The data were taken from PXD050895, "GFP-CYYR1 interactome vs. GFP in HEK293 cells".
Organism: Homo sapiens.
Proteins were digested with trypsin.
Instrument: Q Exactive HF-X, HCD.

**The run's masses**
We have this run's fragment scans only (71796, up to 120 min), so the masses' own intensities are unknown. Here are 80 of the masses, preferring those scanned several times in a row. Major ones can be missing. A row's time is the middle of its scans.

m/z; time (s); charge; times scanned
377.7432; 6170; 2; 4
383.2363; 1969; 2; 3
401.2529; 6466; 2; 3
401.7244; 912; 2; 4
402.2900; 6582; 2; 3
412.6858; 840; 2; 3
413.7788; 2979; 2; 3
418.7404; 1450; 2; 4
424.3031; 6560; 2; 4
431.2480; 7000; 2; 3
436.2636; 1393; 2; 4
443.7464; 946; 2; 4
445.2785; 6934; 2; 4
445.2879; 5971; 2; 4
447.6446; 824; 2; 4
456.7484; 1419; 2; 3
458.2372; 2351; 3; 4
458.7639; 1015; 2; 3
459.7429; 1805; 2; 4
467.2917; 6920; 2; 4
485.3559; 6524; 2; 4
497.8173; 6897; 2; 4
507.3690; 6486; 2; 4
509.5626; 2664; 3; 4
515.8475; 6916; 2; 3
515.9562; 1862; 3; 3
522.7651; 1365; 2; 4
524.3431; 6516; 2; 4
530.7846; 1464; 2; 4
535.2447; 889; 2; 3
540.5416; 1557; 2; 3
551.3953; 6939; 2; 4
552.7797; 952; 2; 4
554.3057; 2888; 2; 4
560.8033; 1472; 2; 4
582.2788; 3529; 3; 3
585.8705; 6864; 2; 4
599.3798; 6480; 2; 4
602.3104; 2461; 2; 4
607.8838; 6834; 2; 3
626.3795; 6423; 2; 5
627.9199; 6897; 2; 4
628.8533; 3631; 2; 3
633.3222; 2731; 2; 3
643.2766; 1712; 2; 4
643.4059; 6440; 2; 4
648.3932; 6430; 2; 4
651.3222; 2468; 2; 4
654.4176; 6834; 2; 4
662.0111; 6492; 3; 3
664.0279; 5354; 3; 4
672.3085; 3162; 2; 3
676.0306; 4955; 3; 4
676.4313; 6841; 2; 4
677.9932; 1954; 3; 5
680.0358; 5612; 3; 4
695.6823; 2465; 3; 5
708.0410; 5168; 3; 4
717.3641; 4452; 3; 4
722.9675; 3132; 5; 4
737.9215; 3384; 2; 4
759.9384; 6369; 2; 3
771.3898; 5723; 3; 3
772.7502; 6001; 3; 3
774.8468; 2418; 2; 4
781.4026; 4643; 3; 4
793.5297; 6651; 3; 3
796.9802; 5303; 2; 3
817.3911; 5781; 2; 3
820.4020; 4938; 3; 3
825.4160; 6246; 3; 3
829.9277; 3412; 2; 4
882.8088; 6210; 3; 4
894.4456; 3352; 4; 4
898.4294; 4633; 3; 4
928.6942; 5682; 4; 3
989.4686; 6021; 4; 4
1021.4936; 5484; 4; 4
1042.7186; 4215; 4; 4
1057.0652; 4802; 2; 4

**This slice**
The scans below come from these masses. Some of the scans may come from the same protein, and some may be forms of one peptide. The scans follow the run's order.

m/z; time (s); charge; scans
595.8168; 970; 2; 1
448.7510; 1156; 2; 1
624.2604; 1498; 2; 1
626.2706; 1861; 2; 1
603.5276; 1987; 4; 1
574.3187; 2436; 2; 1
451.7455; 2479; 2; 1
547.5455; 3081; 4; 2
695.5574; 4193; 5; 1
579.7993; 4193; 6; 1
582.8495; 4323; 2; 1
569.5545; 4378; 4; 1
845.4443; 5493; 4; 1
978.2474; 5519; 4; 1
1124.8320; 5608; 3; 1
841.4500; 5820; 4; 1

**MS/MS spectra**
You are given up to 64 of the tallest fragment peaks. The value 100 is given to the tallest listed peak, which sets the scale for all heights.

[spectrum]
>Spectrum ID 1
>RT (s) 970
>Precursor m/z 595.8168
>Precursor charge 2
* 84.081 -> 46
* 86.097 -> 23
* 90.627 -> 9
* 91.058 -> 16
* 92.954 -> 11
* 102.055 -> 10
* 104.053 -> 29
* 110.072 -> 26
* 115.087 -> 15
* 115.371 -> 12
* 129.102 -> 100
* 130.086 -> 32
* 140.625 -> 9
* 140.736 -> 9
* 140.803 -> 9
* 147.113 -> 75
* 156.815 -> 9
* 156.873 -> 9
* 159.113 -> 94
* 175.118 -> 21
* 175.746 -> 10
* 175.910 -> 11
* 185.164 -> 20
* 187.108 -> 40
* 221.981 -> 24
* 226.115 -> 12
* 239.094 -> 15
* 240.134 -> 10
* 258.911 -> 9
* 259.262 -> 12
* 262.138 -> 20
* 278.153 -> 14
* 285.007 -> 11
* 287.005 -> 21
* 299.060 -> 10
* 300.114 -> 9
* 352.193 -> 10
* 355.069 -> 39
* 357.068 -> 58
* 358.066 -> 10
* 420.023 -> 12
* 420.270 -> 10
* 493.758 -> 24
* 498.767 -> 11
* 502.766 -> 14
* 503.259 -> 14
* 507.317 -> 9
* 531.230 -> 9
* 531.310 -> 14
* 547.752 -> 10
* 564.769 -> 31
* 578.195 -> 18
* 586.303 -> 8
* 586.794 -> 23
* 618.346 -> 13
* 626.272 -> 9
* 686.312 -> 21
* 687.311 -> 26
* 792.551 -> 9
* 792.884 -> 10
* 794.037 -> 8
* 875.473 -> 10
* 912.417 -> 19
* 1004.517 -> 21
Proposed peptides: {"SVEEKDLKDK": 0.98}
Fragment ions: 147.113 is y1; 262.138 is y2; 618.346 is y5; 875.473 is y7; 1004.517 is y8; 502.766 is y8++; 187.108 is b2; 129.102 is y1-H2O; 130.086 is y1-NH3; 493.758 is y8-H2O++; 159.113 is a2; 84.081 is immonium K-NH3; 86.097 is immonium L/I; 102.055 is immonium E

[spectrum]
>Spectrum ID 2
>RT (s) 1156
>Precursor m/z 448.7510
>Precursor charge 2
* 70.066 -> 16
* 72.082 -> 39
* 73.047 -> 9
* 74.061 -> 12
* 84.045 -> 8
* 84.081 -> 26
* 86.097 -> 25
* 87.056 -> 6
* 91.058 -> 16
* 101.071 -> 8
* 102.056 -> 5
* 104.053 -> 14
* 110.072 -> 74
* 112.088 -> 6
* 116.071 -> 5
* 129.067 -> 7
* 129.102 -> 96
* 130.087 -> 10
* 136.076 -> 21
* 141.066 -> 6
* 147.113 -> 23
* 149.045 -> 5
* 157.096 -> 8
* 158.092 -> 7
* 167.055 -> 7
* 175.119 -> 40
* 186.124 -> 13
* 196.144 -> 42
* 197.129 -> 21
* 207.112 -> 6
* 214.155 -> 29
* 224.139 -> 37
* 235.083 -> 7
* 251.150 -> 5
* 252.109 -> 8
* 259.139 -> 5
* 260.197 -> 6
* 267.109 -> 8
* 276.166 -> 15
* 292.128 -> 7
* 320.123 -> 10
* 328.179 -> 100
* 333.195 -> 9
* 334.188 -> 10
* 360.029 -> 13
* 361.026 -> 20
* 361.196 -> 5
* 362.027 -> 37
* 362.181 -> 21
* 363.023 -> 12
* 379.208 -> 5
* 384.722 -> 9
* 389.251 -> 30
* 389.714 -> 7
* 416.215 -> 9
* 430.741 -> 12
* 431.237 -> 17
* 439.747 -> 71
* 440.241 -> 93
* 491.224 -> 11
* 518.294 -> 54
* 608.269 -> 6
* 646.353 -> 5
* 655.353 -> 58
Proposed peptides: {"QLHEITR": 0.99}
Fragment ions: 175.119 is y1; 276.166 is y2; 389.251 is y3; 518.294 is y4; 655.353 is y5; 328.179 is y5++; 384.722 is y6++; 379.208 is b3; 158.092 is y1-NH3; 259.139 is y2-NH3; 224.139 is b2-H2O; 361.196 is b3-H2O; 362.181 is b3-NH3; 491.224 is b4-NH3; 101.071 is a1; 214.155 is a2; 439.747 is parent-H2O++; 440.241 is parent-NH3++; 251.150 is int. LH; 267.109 is int. HE; 74.061 is immonium T; 84.045 is immonium E-H2O; 86.097 is immonium L/I; 102.056 is immonium E; 110.072 is immonium H; 112.088 is immonium R-NH3

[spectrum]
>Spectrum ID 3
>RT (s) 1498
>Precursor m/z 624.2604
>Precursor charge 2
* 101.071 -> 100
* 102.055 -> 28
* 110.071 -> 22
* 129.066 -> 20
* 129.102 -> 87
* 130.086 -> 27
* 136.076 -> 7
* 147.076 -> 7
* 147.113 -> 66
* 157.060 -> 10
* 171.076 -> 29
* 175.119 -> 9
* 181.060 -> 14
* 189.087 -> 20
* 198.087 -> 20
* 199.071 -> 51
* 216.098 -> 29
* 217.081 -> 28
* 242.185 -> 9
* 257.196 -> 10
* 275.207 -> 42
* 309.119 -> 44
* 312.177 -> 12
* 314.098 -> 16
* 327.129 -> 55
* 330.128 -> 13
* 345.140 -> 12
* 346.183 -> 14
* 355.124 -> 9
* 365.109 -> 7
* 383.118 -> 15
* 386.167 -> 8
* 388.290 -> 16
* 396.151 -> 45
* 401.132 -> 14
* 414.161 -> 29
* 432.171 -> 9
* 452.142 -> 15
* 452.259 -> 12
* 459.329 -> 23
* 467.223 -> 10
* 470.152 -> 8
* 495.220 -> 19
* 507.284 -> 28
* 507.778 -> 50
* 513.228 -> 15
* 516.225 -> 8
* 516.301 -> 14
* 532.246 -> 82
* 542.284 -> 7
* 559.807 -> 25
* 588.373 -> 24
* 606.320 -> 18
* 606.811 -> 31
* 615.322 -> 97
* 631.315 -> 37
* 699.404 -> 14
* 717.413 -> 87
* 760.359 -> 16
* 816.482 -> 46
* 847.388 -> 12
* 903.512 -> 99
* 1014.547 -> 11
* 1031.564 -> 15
Proposed peptides: {"(pyro)-QDSSSEVGENGR": 0.95}
Fragment ions: 175.119 is y1; 346.183 is y3; 532.246 is y5; 631.315 is y6; 760.359 is y7; 847.388 is y8; 314.098 is b3; 401.132 is b4; 383.118 is b4-H2O; 470.152 is b5-H2O; 199.071 is a2; 101.071 is immonium Q; 102.055 is immonium E
Another precursor seems to contribute: ESQSVEEALKK (2+, m/z 624.33): 147.113 is y1; 217.081 is b2; 275.207 is y2; 345.140 is b3; 388.290 is y3; 432.171 is b4; 459.329 is y4; 588.373 is y5; 717.413 is y6; 816.482 is y7; 903.512 is y8

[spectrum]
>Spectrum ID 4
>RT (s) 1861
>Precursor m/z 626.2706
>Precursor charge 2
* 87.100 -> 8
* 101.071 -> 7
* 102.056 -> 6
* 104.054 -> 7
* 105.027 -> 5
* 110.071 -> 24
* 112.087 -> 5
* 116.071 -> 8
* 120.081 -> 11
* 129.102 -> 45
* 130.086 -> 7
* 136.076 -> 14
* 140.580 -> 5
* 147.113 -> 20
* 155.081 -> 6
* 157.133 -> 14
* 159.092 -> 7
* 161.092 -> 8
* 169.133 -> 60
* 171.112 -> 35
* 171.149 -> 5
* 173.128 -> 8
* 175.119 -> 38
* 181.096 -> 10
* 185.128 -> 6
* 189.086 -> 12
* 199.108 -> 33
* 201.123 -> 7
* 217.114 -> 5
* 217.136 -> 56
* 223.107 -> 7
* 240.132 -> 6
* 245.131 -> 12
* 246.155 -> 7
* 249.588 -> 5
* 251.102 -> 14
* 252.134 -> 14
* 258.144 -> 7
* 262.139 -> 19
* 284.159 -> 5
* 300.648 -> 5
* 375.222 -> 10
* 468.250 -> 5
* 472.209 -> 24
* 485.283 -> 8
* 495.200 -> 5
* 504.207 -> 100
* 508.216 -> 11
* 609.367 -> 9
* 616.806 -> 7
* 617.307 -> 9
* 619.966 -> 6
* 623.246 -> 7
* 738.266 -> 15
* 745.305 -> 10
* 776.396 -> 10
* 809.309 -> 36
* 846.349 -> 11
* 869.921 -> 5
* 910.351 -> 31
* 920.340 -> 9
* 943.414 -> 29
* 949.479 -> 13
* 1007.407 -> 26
Proposed peptides: {"LMPTADDDM(ox)AR": 0.99}
Fragment ions: 175.119 is y1; 246.155 is y2; 508.216 is y4; 623.246 is y5; 738.266 is y6; 809.309 is y7; 910.351 is y8; 1007.407 is y9; 504.207 is y9++; 245.131 is b2; 745.305 is y7-CH4SO; 943.414 is y9-CH4SO; 472.209 is y9-CH4SO++; 495.200 is y9-H2O++; 217.136 is a2; 104.054 is immonium M; 112.087 is immonium R-NH3

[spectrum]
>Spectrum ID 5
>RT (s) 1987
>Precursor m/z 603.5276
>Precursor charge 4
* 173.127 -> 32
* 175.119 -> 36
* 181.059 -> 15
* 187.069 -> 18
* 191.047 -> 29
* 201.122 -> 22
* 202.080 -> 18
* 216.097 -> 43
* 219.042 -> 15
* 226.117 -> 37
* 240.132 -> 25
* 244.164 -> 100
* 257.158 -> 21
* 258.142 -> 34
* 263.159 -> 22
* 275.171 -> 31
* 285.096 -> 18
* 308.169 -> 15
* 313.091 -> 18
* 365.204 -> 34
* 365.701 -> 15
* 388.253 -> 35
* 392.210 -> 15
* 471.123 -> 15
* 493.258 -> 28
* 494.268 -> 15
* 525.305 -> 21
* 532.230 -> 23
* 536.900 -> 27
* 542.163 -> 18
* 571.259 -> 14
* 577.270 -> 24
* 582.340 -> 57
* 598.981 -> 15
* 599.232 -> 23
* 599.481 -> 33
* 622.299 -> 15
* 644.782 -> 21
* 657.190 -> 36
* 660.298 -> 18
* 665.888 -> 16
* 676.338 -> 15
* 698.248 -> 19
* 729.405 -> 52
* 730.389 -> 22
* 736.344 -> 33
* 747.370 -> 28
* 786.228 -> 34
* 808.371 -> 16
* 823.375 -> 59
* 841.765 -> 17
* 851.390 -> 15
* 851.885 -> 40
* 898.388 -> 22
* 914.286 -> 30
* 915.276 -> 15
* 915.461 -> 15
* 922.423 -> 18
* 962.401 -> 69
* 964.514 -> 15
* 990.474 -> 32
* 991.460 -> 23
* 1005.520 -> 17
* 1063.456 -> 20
Proposed peptides: {"KMSEHYWTPQSNVSNETSTGK": 0.90}
Fragment ions: 392.210 is y4; 493.258 is y5; 622.299 is y6; 736.344 is y7; 823.375 is y8; 962.401 is b7; 1063.456 is b8; 532.230 is b8++; 644.782 is b10++

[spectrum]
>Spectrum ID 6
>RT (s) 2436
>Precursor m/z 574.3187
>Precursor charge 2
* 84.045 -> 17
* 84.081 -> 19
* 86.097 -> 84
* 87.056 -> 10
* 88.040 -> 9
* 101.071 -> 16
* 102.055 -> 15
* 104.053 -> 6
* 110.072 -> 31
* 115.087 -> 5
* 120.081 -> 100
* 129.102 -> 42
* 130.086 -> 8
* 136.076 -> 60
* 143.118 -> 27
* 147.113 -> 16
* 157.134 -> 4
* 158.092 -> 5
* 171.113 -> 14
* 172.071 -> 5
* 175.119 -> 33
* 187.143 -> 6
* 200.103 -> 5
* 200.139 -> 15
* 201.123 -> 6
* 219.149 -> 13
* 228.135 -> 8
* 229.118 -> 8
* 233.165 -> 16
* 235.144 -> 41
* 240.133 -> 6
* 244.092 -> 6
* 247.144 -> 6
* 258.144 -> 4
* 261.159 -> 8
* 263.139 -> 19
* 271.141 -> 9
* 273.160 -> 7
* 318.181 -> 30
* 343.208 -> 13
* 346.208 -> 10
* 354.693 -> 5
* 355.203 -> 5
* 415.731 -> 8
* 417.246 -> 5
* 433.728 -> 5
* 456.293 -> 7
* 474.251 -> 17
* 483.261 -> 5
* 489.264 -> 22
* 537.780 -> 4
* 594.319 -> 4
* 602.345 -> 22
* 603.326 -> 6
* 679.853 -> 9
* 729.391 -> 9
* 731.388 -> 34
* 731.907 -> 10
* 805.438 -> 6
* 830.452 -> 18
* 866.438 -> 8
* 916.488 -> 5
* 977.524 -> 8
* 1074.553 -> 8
Proposed peptides: {"GLFVEKMPAR": 0.99}
Fragment ions: 175.119 is y1; 343.208 is y3; 474.251 is y4; 602.345 is y5; 731.388 is y6; 830.452 is y7; 415.731 is y7++; 977.524 is y8; 489.264 is y8++; 171.113 is b2; 318.181 is b3; 417.246 is b4; 158.092 is y1-NH3; 143.118 is a2; 201.123 is int. VE-CO; 219.149 is int. FV-CO; 229.118 is int. VE; 233.165 is int. LF-CO; 240.133 is int. EK-H2O; 247.144 is int. FV; 258.144 is int. EK; 261.159 is int. LF; 84.045 is immonium E-H2O; 84.081 is immonium K-NH3; 86.097 is immonium L/I; 102.055 is immonium E; 104.053 is immonium M; 120.081 is immonium F

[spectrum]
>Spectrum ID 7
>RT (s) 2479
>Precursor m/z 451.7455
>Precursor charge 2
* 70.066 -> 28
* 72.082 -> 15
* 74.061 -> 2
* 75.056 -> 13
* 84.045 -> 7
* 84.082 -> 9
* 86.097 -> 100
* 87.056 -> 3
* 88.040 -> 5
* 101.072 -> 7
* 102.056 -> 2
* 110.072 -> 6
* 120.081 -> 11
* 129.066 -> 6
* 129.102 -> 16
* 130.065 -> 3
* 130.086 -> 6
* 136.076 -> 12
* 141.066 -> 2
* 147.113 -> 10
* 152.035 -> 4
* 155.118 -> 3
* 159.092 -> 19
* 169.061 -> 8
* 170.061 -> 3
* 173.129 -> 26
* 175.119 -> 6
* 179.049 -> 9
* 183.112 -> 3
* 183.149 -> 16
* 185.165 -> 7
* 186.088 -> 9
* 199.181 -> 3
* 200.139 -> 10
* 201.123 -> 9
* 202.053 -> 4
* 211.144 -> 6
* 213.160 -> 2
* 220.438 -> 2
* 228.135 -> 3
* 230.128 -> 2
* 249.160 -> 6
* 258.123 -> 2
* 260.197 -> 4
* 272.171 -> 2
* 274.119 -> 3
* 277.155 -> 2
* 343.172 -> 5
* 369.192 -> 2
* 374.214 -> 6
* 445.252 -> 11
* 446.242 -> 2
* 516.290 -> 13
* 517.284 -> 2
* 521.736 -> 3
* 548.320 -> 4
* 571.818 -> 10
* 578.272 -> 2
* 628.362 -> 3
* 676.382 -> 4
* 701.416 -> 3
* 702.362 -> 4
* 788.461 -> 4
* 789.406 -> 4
Proposed peptides: {"LSWAAAAGR": 0.99}
Fragment ions: 175.119 is y1; 374.214 is y4; 445.252 is y5; 516.290 is y6; 702.362 is y7; 789.406 is y8; 201.123 is b2; 343.172 is y7-NH3++; 183.112 is b2-H2O; 369.192 is b3-H2O; 173.129 is a2; 101.072 is int. AG-CO; 129.066 is int. AG; 230.128 is int. WA-CO; 258.123 is int. WA; 274.119 is int. SW; 86.097 is immonium L/I; 159.092 is immonium W

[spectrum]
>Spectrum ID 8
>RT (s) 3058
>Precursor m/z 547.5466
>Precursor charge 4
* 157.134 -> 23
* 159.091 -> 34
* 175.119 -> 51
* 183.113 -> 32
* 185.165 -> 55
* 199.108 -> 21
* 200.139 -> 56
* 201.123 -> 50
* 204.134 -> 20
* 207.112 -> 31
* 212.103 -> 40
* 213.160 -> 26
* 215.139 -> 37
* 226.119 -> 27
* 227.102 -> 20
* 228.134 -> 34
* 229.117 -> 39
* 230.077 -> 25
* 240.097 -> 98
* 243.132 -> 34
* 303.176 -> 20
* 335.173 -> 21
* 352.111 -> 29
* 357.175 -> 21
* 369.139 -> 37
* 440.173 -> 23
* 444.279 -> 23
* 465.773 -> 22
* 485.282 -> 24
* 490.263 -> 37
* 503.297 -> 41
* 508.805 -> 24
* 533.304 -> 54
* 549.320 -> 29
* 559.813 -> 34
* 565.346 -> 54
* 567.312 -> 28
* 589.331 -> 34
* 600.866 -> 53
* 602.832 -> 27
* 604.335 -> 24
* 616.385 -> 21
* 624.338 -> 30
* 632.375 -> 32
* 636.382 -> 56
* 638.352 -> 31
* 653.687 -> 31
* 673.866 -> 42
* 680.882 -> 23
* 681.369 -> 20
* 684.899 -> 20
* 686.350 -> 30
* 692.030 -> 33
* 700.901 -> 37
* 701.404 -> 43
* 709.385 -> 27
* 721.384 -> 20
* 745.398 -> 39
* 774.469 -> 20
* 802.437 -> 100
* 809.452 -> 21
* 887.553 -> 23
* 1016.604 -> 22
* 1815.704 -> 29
Proposed peptides: {"LDNLNKEIESTKGELSIQR": 0.99}
Fragment ions: 175.119 is y1; 303.176 is y2; 503.297 is y4; 616.385 is y5; 802.437 is y7; 465.773 is y8++; 559.813 is y10++; 624.338 is y11++; 680.882 is y12++; 745.398 is y13++; 809.452 is y14++; 653.687 is y17+++; 692.030 is y18+++; 229.117 is b2; 485.282 is y4-H2O; 681.369 is b6-NH3; 201.123 is a2

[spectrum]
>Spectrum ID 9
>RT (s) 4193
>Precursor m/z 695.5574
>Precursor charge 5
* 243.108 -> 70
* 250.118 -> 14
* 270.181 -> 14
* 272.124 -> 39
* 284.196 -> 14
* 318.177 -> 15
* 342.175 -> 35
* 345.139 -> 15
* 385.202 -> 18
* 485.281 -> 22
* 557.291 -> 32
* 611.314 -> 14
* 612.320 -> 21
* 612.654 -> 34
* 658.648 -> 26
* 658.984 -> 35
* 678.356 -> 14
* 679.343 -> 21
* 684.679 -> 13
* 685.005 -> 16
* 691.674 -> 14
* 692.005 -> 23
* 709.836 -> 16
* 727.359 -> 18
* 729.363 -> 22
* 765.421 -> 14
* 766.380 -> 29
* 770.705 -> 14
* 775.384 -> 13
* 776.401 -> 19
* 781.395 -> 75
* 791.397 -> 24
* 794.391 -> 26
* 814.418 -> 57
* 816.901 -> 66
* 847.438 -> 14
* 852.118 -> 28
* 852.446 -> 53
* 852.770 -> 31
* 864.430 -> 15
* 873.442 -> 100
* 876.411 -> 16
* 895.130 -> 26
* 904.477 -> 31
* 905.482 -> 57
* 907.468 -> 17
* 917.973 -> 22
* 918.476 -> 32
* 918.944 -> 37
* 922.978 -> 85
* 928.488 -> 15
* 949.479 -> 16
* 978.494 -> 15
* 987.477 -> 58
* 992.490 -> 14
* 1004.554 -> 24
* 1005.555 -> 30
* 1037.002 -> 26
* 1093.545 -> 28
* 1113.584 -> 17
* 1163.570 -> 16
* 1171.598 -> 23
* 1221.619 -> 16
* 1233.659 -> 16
Proposed peptides: {"VALTENYELVGVIVHSGQAHAGHYYSFIKDR": 0.90}
Fragment ions: 765.421 is y6; 928.488 is y7; 918.944 is y16++; 987.477 is y17++; 658.648 is y17+++; 1037.002 is y18++; 691.674 is y18+++; 1093.545 is y19++; 729.363 is y19+++; 1171.598 is y21++; 781.395 is y21+++; 814.418 is y22+++; 852.118 is y23+++; 895.130 is y24+++; 949.479 is y25+++; 284.196 is b3; 791.397 is b7; 270.181 is int. LVG; 345.139 is int. TEN; 658.984 is y17+++ isotope; 692.005 is y18+++ isotope; 852.446 is y23+++ isotope

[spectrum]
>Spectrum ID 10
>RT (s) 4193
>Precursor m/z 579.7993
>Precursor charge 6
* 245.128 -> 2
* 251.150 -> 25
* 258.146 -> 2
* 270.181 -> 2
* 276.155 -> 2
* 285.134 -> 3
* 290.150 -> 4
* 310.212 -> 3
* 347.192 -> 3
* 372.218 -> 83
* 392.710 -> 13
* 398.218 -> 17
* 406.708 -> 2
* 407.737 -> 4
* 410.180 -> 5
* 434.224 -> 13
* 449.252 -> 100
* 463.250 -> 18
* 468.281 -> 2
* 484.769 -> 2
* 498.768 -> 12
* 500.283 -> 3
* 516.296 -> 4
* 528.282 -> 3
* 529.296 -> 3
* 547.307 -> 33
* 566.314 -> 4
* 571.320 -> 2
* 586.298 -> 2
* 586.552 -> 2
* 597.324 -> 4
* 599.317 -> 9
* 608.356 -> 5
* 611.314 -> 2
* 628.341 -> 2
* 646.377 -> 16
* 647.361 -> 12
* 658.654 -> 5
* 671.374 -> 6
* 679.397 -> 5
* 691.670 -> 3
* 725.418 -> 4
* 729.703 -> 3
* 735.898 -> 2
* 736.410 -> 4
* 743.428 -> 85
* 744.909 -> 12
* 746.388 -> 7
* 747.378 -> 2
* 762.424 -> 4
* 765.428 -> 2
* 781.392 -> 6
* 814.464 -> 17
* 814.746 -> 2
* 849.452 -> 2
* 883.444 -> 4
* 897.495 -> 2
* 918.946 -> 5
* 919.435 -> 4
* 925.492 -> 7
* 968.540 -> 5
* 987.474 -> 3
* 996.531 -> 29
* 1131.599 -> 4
The same neutral mass as scan 9, at another charge and at about the same time. Recurring here: scan 9's y6, y16++, y17++, y17+++, y18+++ and y21+++.
Proposed peptides: {"VALTENYELVGVIVHSGQAHAGHYYSFIKDR": 0.90}
Fragment ions: 290.150 is y2; 765.428 is y6; 747.378 is y12++; 918.946 is y16++; 987.474 is y17++; 658.654 is y17+++; 691.670 is y18+++; 781.392 is y21+++; 628.341 is b6; 611.314 is b6-NH3

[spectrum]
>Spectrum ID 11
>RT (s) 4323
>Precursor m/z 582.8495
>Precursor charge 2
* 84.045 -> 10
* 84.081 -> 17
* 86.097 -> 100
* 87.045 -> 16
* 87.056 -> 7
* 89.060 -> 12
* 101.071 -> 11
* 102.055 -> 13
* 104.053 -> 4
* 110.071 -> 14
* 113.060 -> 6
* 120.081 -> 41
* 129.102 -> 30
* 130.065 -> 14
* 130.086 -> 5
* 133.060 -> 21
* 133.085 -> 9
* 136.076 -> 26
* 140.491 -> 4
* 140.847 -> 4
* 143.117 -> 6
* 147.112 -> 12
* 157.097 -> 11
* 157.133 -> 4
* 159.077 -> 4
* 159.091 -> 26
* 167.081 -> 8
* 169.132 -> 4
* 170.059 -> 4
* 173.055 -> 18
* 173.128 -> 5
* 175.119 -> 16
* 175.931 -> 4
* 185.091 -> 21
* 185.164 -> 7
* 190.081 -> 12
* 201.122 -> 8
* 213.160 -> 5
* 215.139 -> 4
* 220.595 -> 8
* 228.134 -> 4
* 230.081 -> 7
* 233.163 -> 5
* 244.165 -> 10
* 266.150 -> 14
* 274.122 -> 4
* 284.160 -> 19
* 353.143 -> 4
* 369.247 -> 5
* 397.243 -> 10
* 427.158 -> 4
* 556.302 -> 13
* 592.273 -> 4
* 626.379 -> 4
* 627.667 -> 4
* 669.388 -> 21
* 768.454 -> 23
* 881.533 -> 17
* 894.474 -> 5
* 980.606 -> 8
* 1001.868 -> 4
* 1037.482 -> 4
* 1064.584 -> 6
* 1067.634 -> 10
Proposed peptides: {"PSVLVIHLMR": 0.99}
Fragment ions: 175.119 is y1; 556.302 is y4; 669.388 is y5; 768.454 is y6; 881.533 is y7; 980.606 is y8; 1067.634 is y9; 185.091 is b2; 284.160 is b3; 397.243 is b4; 167.081 is b2-H2O; 266.150 is b3-H2O; 157.097 is a2; 369.247 is a4; 185.164 is int. VL-CO; 213.160 is int. VL; 86.097 is immonium L/I; 104.053 is immonium M; 110.071 is immonium H

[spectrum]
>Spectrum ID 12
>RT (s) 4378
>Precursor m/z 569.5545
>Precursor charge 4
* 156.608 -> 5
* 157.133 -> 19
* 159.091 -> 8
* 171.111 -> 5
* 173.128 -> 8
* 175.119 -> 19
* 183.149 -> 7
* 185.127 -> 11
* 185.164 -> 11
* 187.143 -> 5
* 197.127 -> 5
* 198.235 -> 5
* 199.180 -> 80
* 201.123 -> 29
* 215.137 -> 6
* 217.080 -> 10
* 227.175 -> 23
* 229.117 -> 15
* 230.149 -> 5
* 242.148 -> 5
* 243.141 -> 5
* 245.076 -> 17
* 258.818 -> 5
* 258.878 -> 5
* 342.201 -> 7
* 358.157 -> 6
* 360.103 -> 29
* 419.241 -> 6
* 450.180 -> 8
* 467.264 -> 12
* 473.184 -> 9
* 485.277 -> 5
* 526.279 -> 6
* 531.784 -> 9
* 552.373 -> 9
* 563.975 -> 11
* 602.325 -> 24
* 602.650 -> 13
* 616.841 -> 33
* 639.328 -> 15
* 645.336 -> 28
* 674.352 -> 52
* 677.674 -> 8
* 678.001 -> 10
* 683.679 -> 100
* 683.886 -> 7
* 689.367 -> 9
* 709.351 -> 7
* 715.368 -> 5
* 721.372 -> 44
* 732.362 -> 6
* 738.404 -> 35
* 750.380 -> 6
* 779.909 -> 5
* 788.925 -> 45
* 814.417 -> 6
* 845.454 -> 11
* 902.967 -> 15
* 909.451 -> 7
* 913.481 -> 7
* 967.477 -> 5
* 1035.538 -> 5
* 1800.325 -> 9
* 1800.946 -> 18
Proposed peptides: {"LLDEDLTKDGIEALSSRPFR": 0.99}
Fragment ions: 175.119 is y1; 419.241 is y3; 467.264 is y8++; 531.784 is y9++; 616.841 is y11++; 674.352 is y12++; 738.404 is y13++; 788.925 is y14++; 526.279 is y14+++; 845.454 is y15++; 563.975 is y15+++; 902.967 is y16++; 602.325 is y16+++; 645.336 is y17+++; 683.679 is y18+++; 721.372 is y19+++; 227.175 is b2; 342.201 is b3; 779.909 is y14-H2O++; 199.180 is a2; 157.133 is int. AL-CO; 171.111 is int. GI; 173.128 is int. LS-CO; 185.127 is int. AL; 187.143 is int. LT-CO; 197.127 is int. LT-H2O; 201.123 is int. LS; 215.137 is int. LT; 217.080 is int. DE-CO; 229.117 is int. LD; 230.149 is int. TK; 245.076 is int. DE; 358.157 is int. LDE; 360.103 is int. DED; 473.184 is int. LDED

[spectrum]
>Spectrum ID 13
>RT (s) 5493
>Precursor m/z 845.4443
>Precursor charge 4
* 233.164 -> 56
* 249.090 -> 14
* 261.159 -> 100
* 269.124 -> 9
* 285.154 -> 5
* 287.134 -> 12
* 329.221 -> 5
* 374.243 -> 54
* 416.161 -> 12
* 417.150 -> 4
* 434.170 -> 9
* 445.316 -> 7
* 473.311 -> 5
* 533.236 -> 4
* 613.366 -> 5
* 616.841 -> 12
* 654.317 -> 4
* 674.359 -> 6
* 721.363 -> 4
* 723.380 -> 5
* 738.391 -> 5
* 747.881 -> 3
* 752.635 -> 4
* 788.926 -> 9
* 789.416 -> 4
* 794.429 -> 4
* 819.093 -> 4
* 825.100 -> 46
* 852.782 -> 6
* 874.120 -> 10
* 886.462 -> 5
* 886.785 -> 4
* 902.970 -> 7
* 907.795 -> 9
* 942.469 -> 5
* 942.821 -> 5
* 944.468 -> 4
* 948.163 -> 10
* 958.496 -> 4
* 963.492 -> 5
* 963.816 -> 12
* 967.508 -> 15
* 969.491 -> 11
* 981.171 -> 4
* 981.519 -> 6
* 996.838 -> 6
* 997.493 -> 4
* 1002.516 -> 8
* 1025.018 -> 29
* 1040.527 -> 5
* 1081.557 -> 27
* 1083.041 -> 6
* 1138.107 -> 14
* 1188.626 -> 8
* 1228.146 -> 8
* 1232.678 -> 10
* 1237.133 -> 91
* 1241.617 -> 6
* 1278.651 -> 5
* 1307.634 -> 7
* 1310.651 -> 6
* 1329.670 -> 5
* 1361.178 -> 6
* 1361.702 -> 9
Against scan 12, this peptide measures about 1103.56 Da heavier. The peaks in common include that scan's y11++, y12++, y13++, y14++, y16++ and y19+++.
Proposed peptides: {"FLLVGQTM(ox)PTLLDEDLTKDGIEALSSRPFR": 0.99}
Fragment ions: 1232.678 is y11; 616.841 is y11++; 674.359 is y12++; 738.391 is y13++; 788.926 is y14++; 902.970 is y16++; 967.508 is y17++; 1025.018 is y18++; 1081.557 is y19++; 721.363 is y19+++; 1138.107 is y20++; 1188.626 is y21++; 1237.133 is y22++; 825.100 is y22+++; 1310.651 is y23++; 874.120 is y23+++; 1361.178 is y24++; 907.795 is y24+++; 969.491 is y26+++; 1002.516 is y27+++; 261.159 is b2; 374.243 is b3; 473.311 is b4; 1329.670 is y12-H2O; 958.496 is y17-H2O++; 1228.146 is y22-H2O++; 233.164 is a2; 445.316 is a4; 249.090 is int. TM(ox); 269.124 is int. GQT-H2O; 285.154 is int. VGQ; 287.134 is int. GQT; 434.170 is int. GQTM(ox)

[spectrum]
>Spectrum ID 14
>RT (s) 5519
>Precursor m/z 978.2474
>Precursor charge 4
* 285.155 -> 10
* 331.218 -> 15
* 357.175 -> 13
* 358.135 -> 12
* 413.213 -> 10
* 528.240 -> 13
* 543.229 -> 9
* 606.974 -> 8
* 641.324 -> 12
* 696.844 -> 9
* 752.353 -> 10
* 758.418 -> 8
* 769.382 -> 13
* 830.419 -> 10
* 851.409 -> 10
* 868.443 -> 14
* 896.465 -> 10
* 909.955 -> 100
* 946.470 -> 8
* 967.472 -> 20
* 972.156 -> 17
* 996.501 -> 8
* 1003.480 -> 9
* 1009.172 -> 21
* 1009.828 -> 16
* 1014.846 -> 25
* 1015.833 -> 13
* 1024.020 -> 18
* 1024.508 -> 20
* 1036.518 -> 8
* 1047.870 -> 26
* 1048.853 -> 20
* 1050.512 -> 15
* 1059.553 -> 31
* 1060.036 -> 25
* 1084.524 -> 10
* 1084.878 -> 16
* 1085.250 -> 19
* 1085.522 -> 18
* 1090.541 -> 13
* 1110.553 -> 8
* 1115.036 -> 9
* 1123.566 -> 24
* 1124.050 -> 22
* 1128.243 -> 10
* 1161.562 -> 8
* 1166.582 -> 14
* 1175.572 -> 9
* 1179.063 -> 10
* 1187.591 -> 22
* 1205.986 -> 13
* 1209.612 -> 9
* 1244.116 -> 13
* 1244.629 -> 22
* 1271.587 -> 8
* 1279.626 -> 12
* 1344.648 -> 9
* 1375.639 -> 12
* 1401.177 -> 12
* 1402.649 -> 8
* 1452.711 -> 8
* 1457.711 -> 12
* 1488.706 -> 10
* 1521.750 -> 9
Proposed peptides: {"VANQDLQVQLDQALQQALDPNSKGNSLFAEVEDRR": 0.99}
Fragment ions: 331.218 is y2; 696.844 is y12++; 909.955 is y16++; 606.974 is y16+++; 967.472 is y17++; 1024.020 is y18++; 1059.553 is y19++; 1123.566 is y20++; 1187.591 is y21++; 1244.116 is y22++; 1279.626 is y23++; 1401.177 is y25++; 1457.711 is y26++; 972.156 is y26+++; 1521.750 is y27++; 1014.846 is y27+++; 1047.870 is y28+++; 1090.541 is y29+++; 1128.243 is y30+++; 1166.582 is y31+++; 285.155 is b3; 413.213 is b4; 528.240 is b5; 641.324 is b6; 769.382 is b7; 868.443 is b8; 996.501 is b9; 1003.480 is y8-H2O; 1375.639 is y12-NH3; 1050.512 is y19-H2O++; 1115.036 is y20-NH3++; 1179.063 is y21-NH3++; 752.353 is b7-NH3; 851.409 is b8-NH3; 357.175 is int. QDL; 358.135 is int. NQD

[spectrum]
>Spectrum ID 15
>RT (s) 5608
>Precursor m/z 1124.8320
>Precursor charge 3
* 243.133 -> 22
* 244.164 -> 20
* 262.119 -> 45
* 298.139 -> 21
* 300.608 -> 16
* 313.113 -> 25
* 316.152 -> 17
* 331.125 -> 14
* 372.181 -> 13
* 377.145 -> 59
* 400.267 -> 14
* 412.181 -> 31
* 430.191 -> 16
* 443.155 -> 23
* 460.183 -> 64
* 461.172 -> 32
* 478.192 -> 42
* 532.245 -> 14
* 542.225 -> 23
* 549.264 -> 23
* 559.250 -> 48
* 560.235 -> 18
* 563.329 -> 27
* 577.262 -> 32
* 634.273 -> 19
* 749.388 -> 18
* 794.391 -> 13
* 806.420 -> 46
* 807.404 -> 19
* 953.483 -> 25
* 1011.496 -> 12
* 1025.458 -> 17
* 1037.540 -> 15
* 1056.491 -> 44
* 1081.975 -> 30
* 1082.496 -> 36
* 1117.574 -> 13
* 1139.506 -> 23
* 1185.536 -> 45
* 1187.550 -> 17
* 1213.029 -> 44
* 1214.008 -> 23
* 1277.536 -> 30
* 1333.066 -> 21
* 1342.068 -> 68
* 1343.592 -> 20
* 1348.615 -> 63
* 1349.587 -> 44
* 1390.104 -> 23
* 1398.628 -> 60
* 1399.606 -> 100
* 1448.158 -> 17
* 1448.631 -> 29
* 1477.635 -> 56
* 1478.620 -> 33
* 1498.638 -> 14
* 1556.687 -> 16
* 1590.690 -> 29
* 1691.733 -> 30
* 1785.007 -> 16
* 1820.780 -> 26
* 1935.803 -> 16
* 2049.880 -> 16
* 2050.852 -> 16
Proposed peptides: {"FNDTVIEEFDLNDETLEYECFGGEYRPK": 0.99}
Fragment ions: 244.164 is y2; 400.267 is y3; 563.329 is y4; 749.388 is y6; 806.420 is y7; 953.483 is y8; 1056.491 is y9; 1185.536 is y10; 1348.615 is y11; 1477.635 is y12; 1820.780 is y15; 2049.880 is y17; 1025.458 is y17++; 1081.975 is y18++; 1139.506 is y19++; 1213.029 is y20++; 1277.536 is y21++; 1342.068 is y22++; 1398.628 is y23++; 1448.158 is y24++; 262.119 is b2; 377.145 is b3; 478.192 is b4; 577.262 is b5; 1333.066 is y22-H2O++; 1390.104 is y23-NH3++; 460.183 is b4-H2O; 461.172 is b4-NH3; 559.250 is b5-H2O; 560.235 is b5-NH3; 549.264 is a5; 243.133 is int. IE; 298.139 is int. DTV-H2O; 313.113 is int. NDT-H2O; 316.152 is int. DTV; 331.125 is int. NDT; 430.191 is int. NDTV

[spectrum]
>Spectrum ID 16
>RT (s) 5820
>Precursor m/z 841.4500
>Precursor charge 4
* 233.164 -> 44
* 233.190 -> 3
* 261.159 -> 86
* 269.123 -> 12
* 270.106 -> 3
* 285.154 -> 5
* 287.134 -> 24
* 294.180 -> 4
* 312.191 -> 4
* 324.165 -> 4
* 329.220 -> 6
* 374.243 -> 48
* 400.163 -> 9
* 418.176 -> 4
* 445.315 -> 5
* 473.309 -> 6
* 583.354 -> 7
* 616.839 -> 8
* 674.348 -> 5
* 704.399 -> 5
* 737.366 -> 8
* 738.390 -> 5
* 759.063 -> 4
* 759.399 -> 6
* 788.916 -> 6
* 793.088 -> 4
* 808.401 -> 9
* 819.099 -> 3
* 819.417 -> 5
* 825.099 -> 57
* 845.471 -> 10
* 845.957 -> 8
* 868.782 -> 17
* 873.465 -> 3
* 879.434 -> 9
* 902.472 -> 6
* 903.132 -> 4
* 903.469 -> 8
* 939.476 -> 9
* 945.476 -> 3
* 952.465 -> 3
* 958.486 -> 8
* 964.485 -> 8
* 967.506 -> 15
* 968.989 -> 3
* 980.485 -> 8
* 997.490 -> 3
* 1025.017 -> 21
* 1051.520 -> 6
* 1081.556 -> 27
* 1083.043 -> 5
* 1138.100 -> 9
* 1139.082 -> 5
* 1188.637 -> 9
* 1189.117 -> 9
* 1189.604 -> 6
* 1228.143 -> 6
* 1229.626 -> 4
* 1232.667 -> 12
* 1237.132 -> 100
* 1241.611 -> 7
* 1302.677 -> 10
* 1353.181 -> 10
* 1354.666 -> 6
Against scan 13, this peptide measures about 15.98 Da lighter. Shared peaks include that scan's y14++, y17++, y18++, y19++, y20++, y21++, y22++ and y22+++. Shifted by that mass, divided by the ion's charge: scan 13's y23++ to 1302.677, y23+++ to 868.782, y24++ to 1353.181, y24+++ to 902.472.
Proposed peptides: {"FLLVGQTMPTLLDEDLTKDGIEALSSRPFR": 0.99}
Fragment ions: 1232.667 is y11; 616.839 is y11++; 674.348 is y12++; 738.390 is y13++; 788.916 is y14++; 845.471 is y15++; 967.506 is y17++; 1025.017 is y18++; 1081.556 is y19++; 1138.100 is y20++; 759.063 is y20+++; 1188.637 is y21++; 1237.132 is y22++; 825.099 is y22+++; 1302.677 is y23++; 868.782 is y23+++; 1353.181 is y24++; 902.472 is y24+++; 261.159 is b2; 374.243 is b3; 473.309 is b4; 958.486 is y17-H2O++; 1228.143 is y22-H2O++; 873.465 is b8-NH3; 233.164 is a2; 445.315 is a4; 269.123 is int. GQT-H2O; 285.154 is int. VGQ; 287.134 is int. GQT; 294.180 is int. PTL-H2O; 312.191 is int. PTL; 418.176 is int. GQTM; 759.399 is y20+++ isotope

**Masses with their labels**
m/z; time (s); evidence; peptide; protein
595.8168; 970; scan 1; SVEEKDLKDK; USP24
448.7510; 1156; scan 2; QLHEITR; USP24
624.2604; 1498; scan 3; (pyro)-QDSSSEVGENGR; USP24
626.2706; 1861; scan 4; LMPTADDDM(ox)AR; USP24
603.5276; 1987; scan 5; KMSEHYWTPQSNVSNETSTGK; USP24
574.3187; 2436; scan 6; GLFVEKMPAR; USP24
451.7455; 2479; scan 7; LSWAAAAGR; USP24
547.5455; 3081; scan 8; LDNLNKEIESTKGELSIQR; SPDL1
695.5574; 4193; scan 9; VALTENYELVGVIVHSGQAHAGHYYSFIKDR; USP24
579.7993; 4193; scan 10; VALTENYELVGVIVHSGQAHAGHYYSFIKDR; USP24
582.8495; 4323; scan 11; PSVLVIHLMR; USP24
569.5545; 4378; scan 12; LLDEDLTKDGIEALSSRPFR; USP24
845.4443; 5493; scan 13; FLLVGQTM(ox)PTLLDEDLTKDGIEALSSRPFR; USP24
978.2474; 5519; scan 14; VANQDLQVQLDQALQQALDPNSKGNSLFAEVEDRR; SPDL1
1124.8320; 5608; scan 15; FNDTVIEEFDLNDETLEYECFGGEYRPK; USP24
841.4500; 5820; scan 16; FLLVGQTMPTLLDEDLTKDGIEALSSRPFR; USP24

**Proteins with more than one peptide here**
- Scans 1, 2, 3, 4, 5, 6, 7, 9, 10, 11, 12, 13, 15 and 16: 12 peptides of Ubiquitin carboxyl-terminal hydrolase 24 (USP24, Q9UPU5). These scans cover residues 347-356, 638-644, 1185-1195, 1245-1274, 1337-1345, 1878-1887, 1923-1934, 1948-1978, 1989-2016, 2106-2115 and 2534-2554 of its 2620 residues.
- Scans 8 and 14: 2 peptides of Protein Spindly (SPDL1, Q96EA4). These scans cover residues 231-265 and 375-393 of its 605 residues.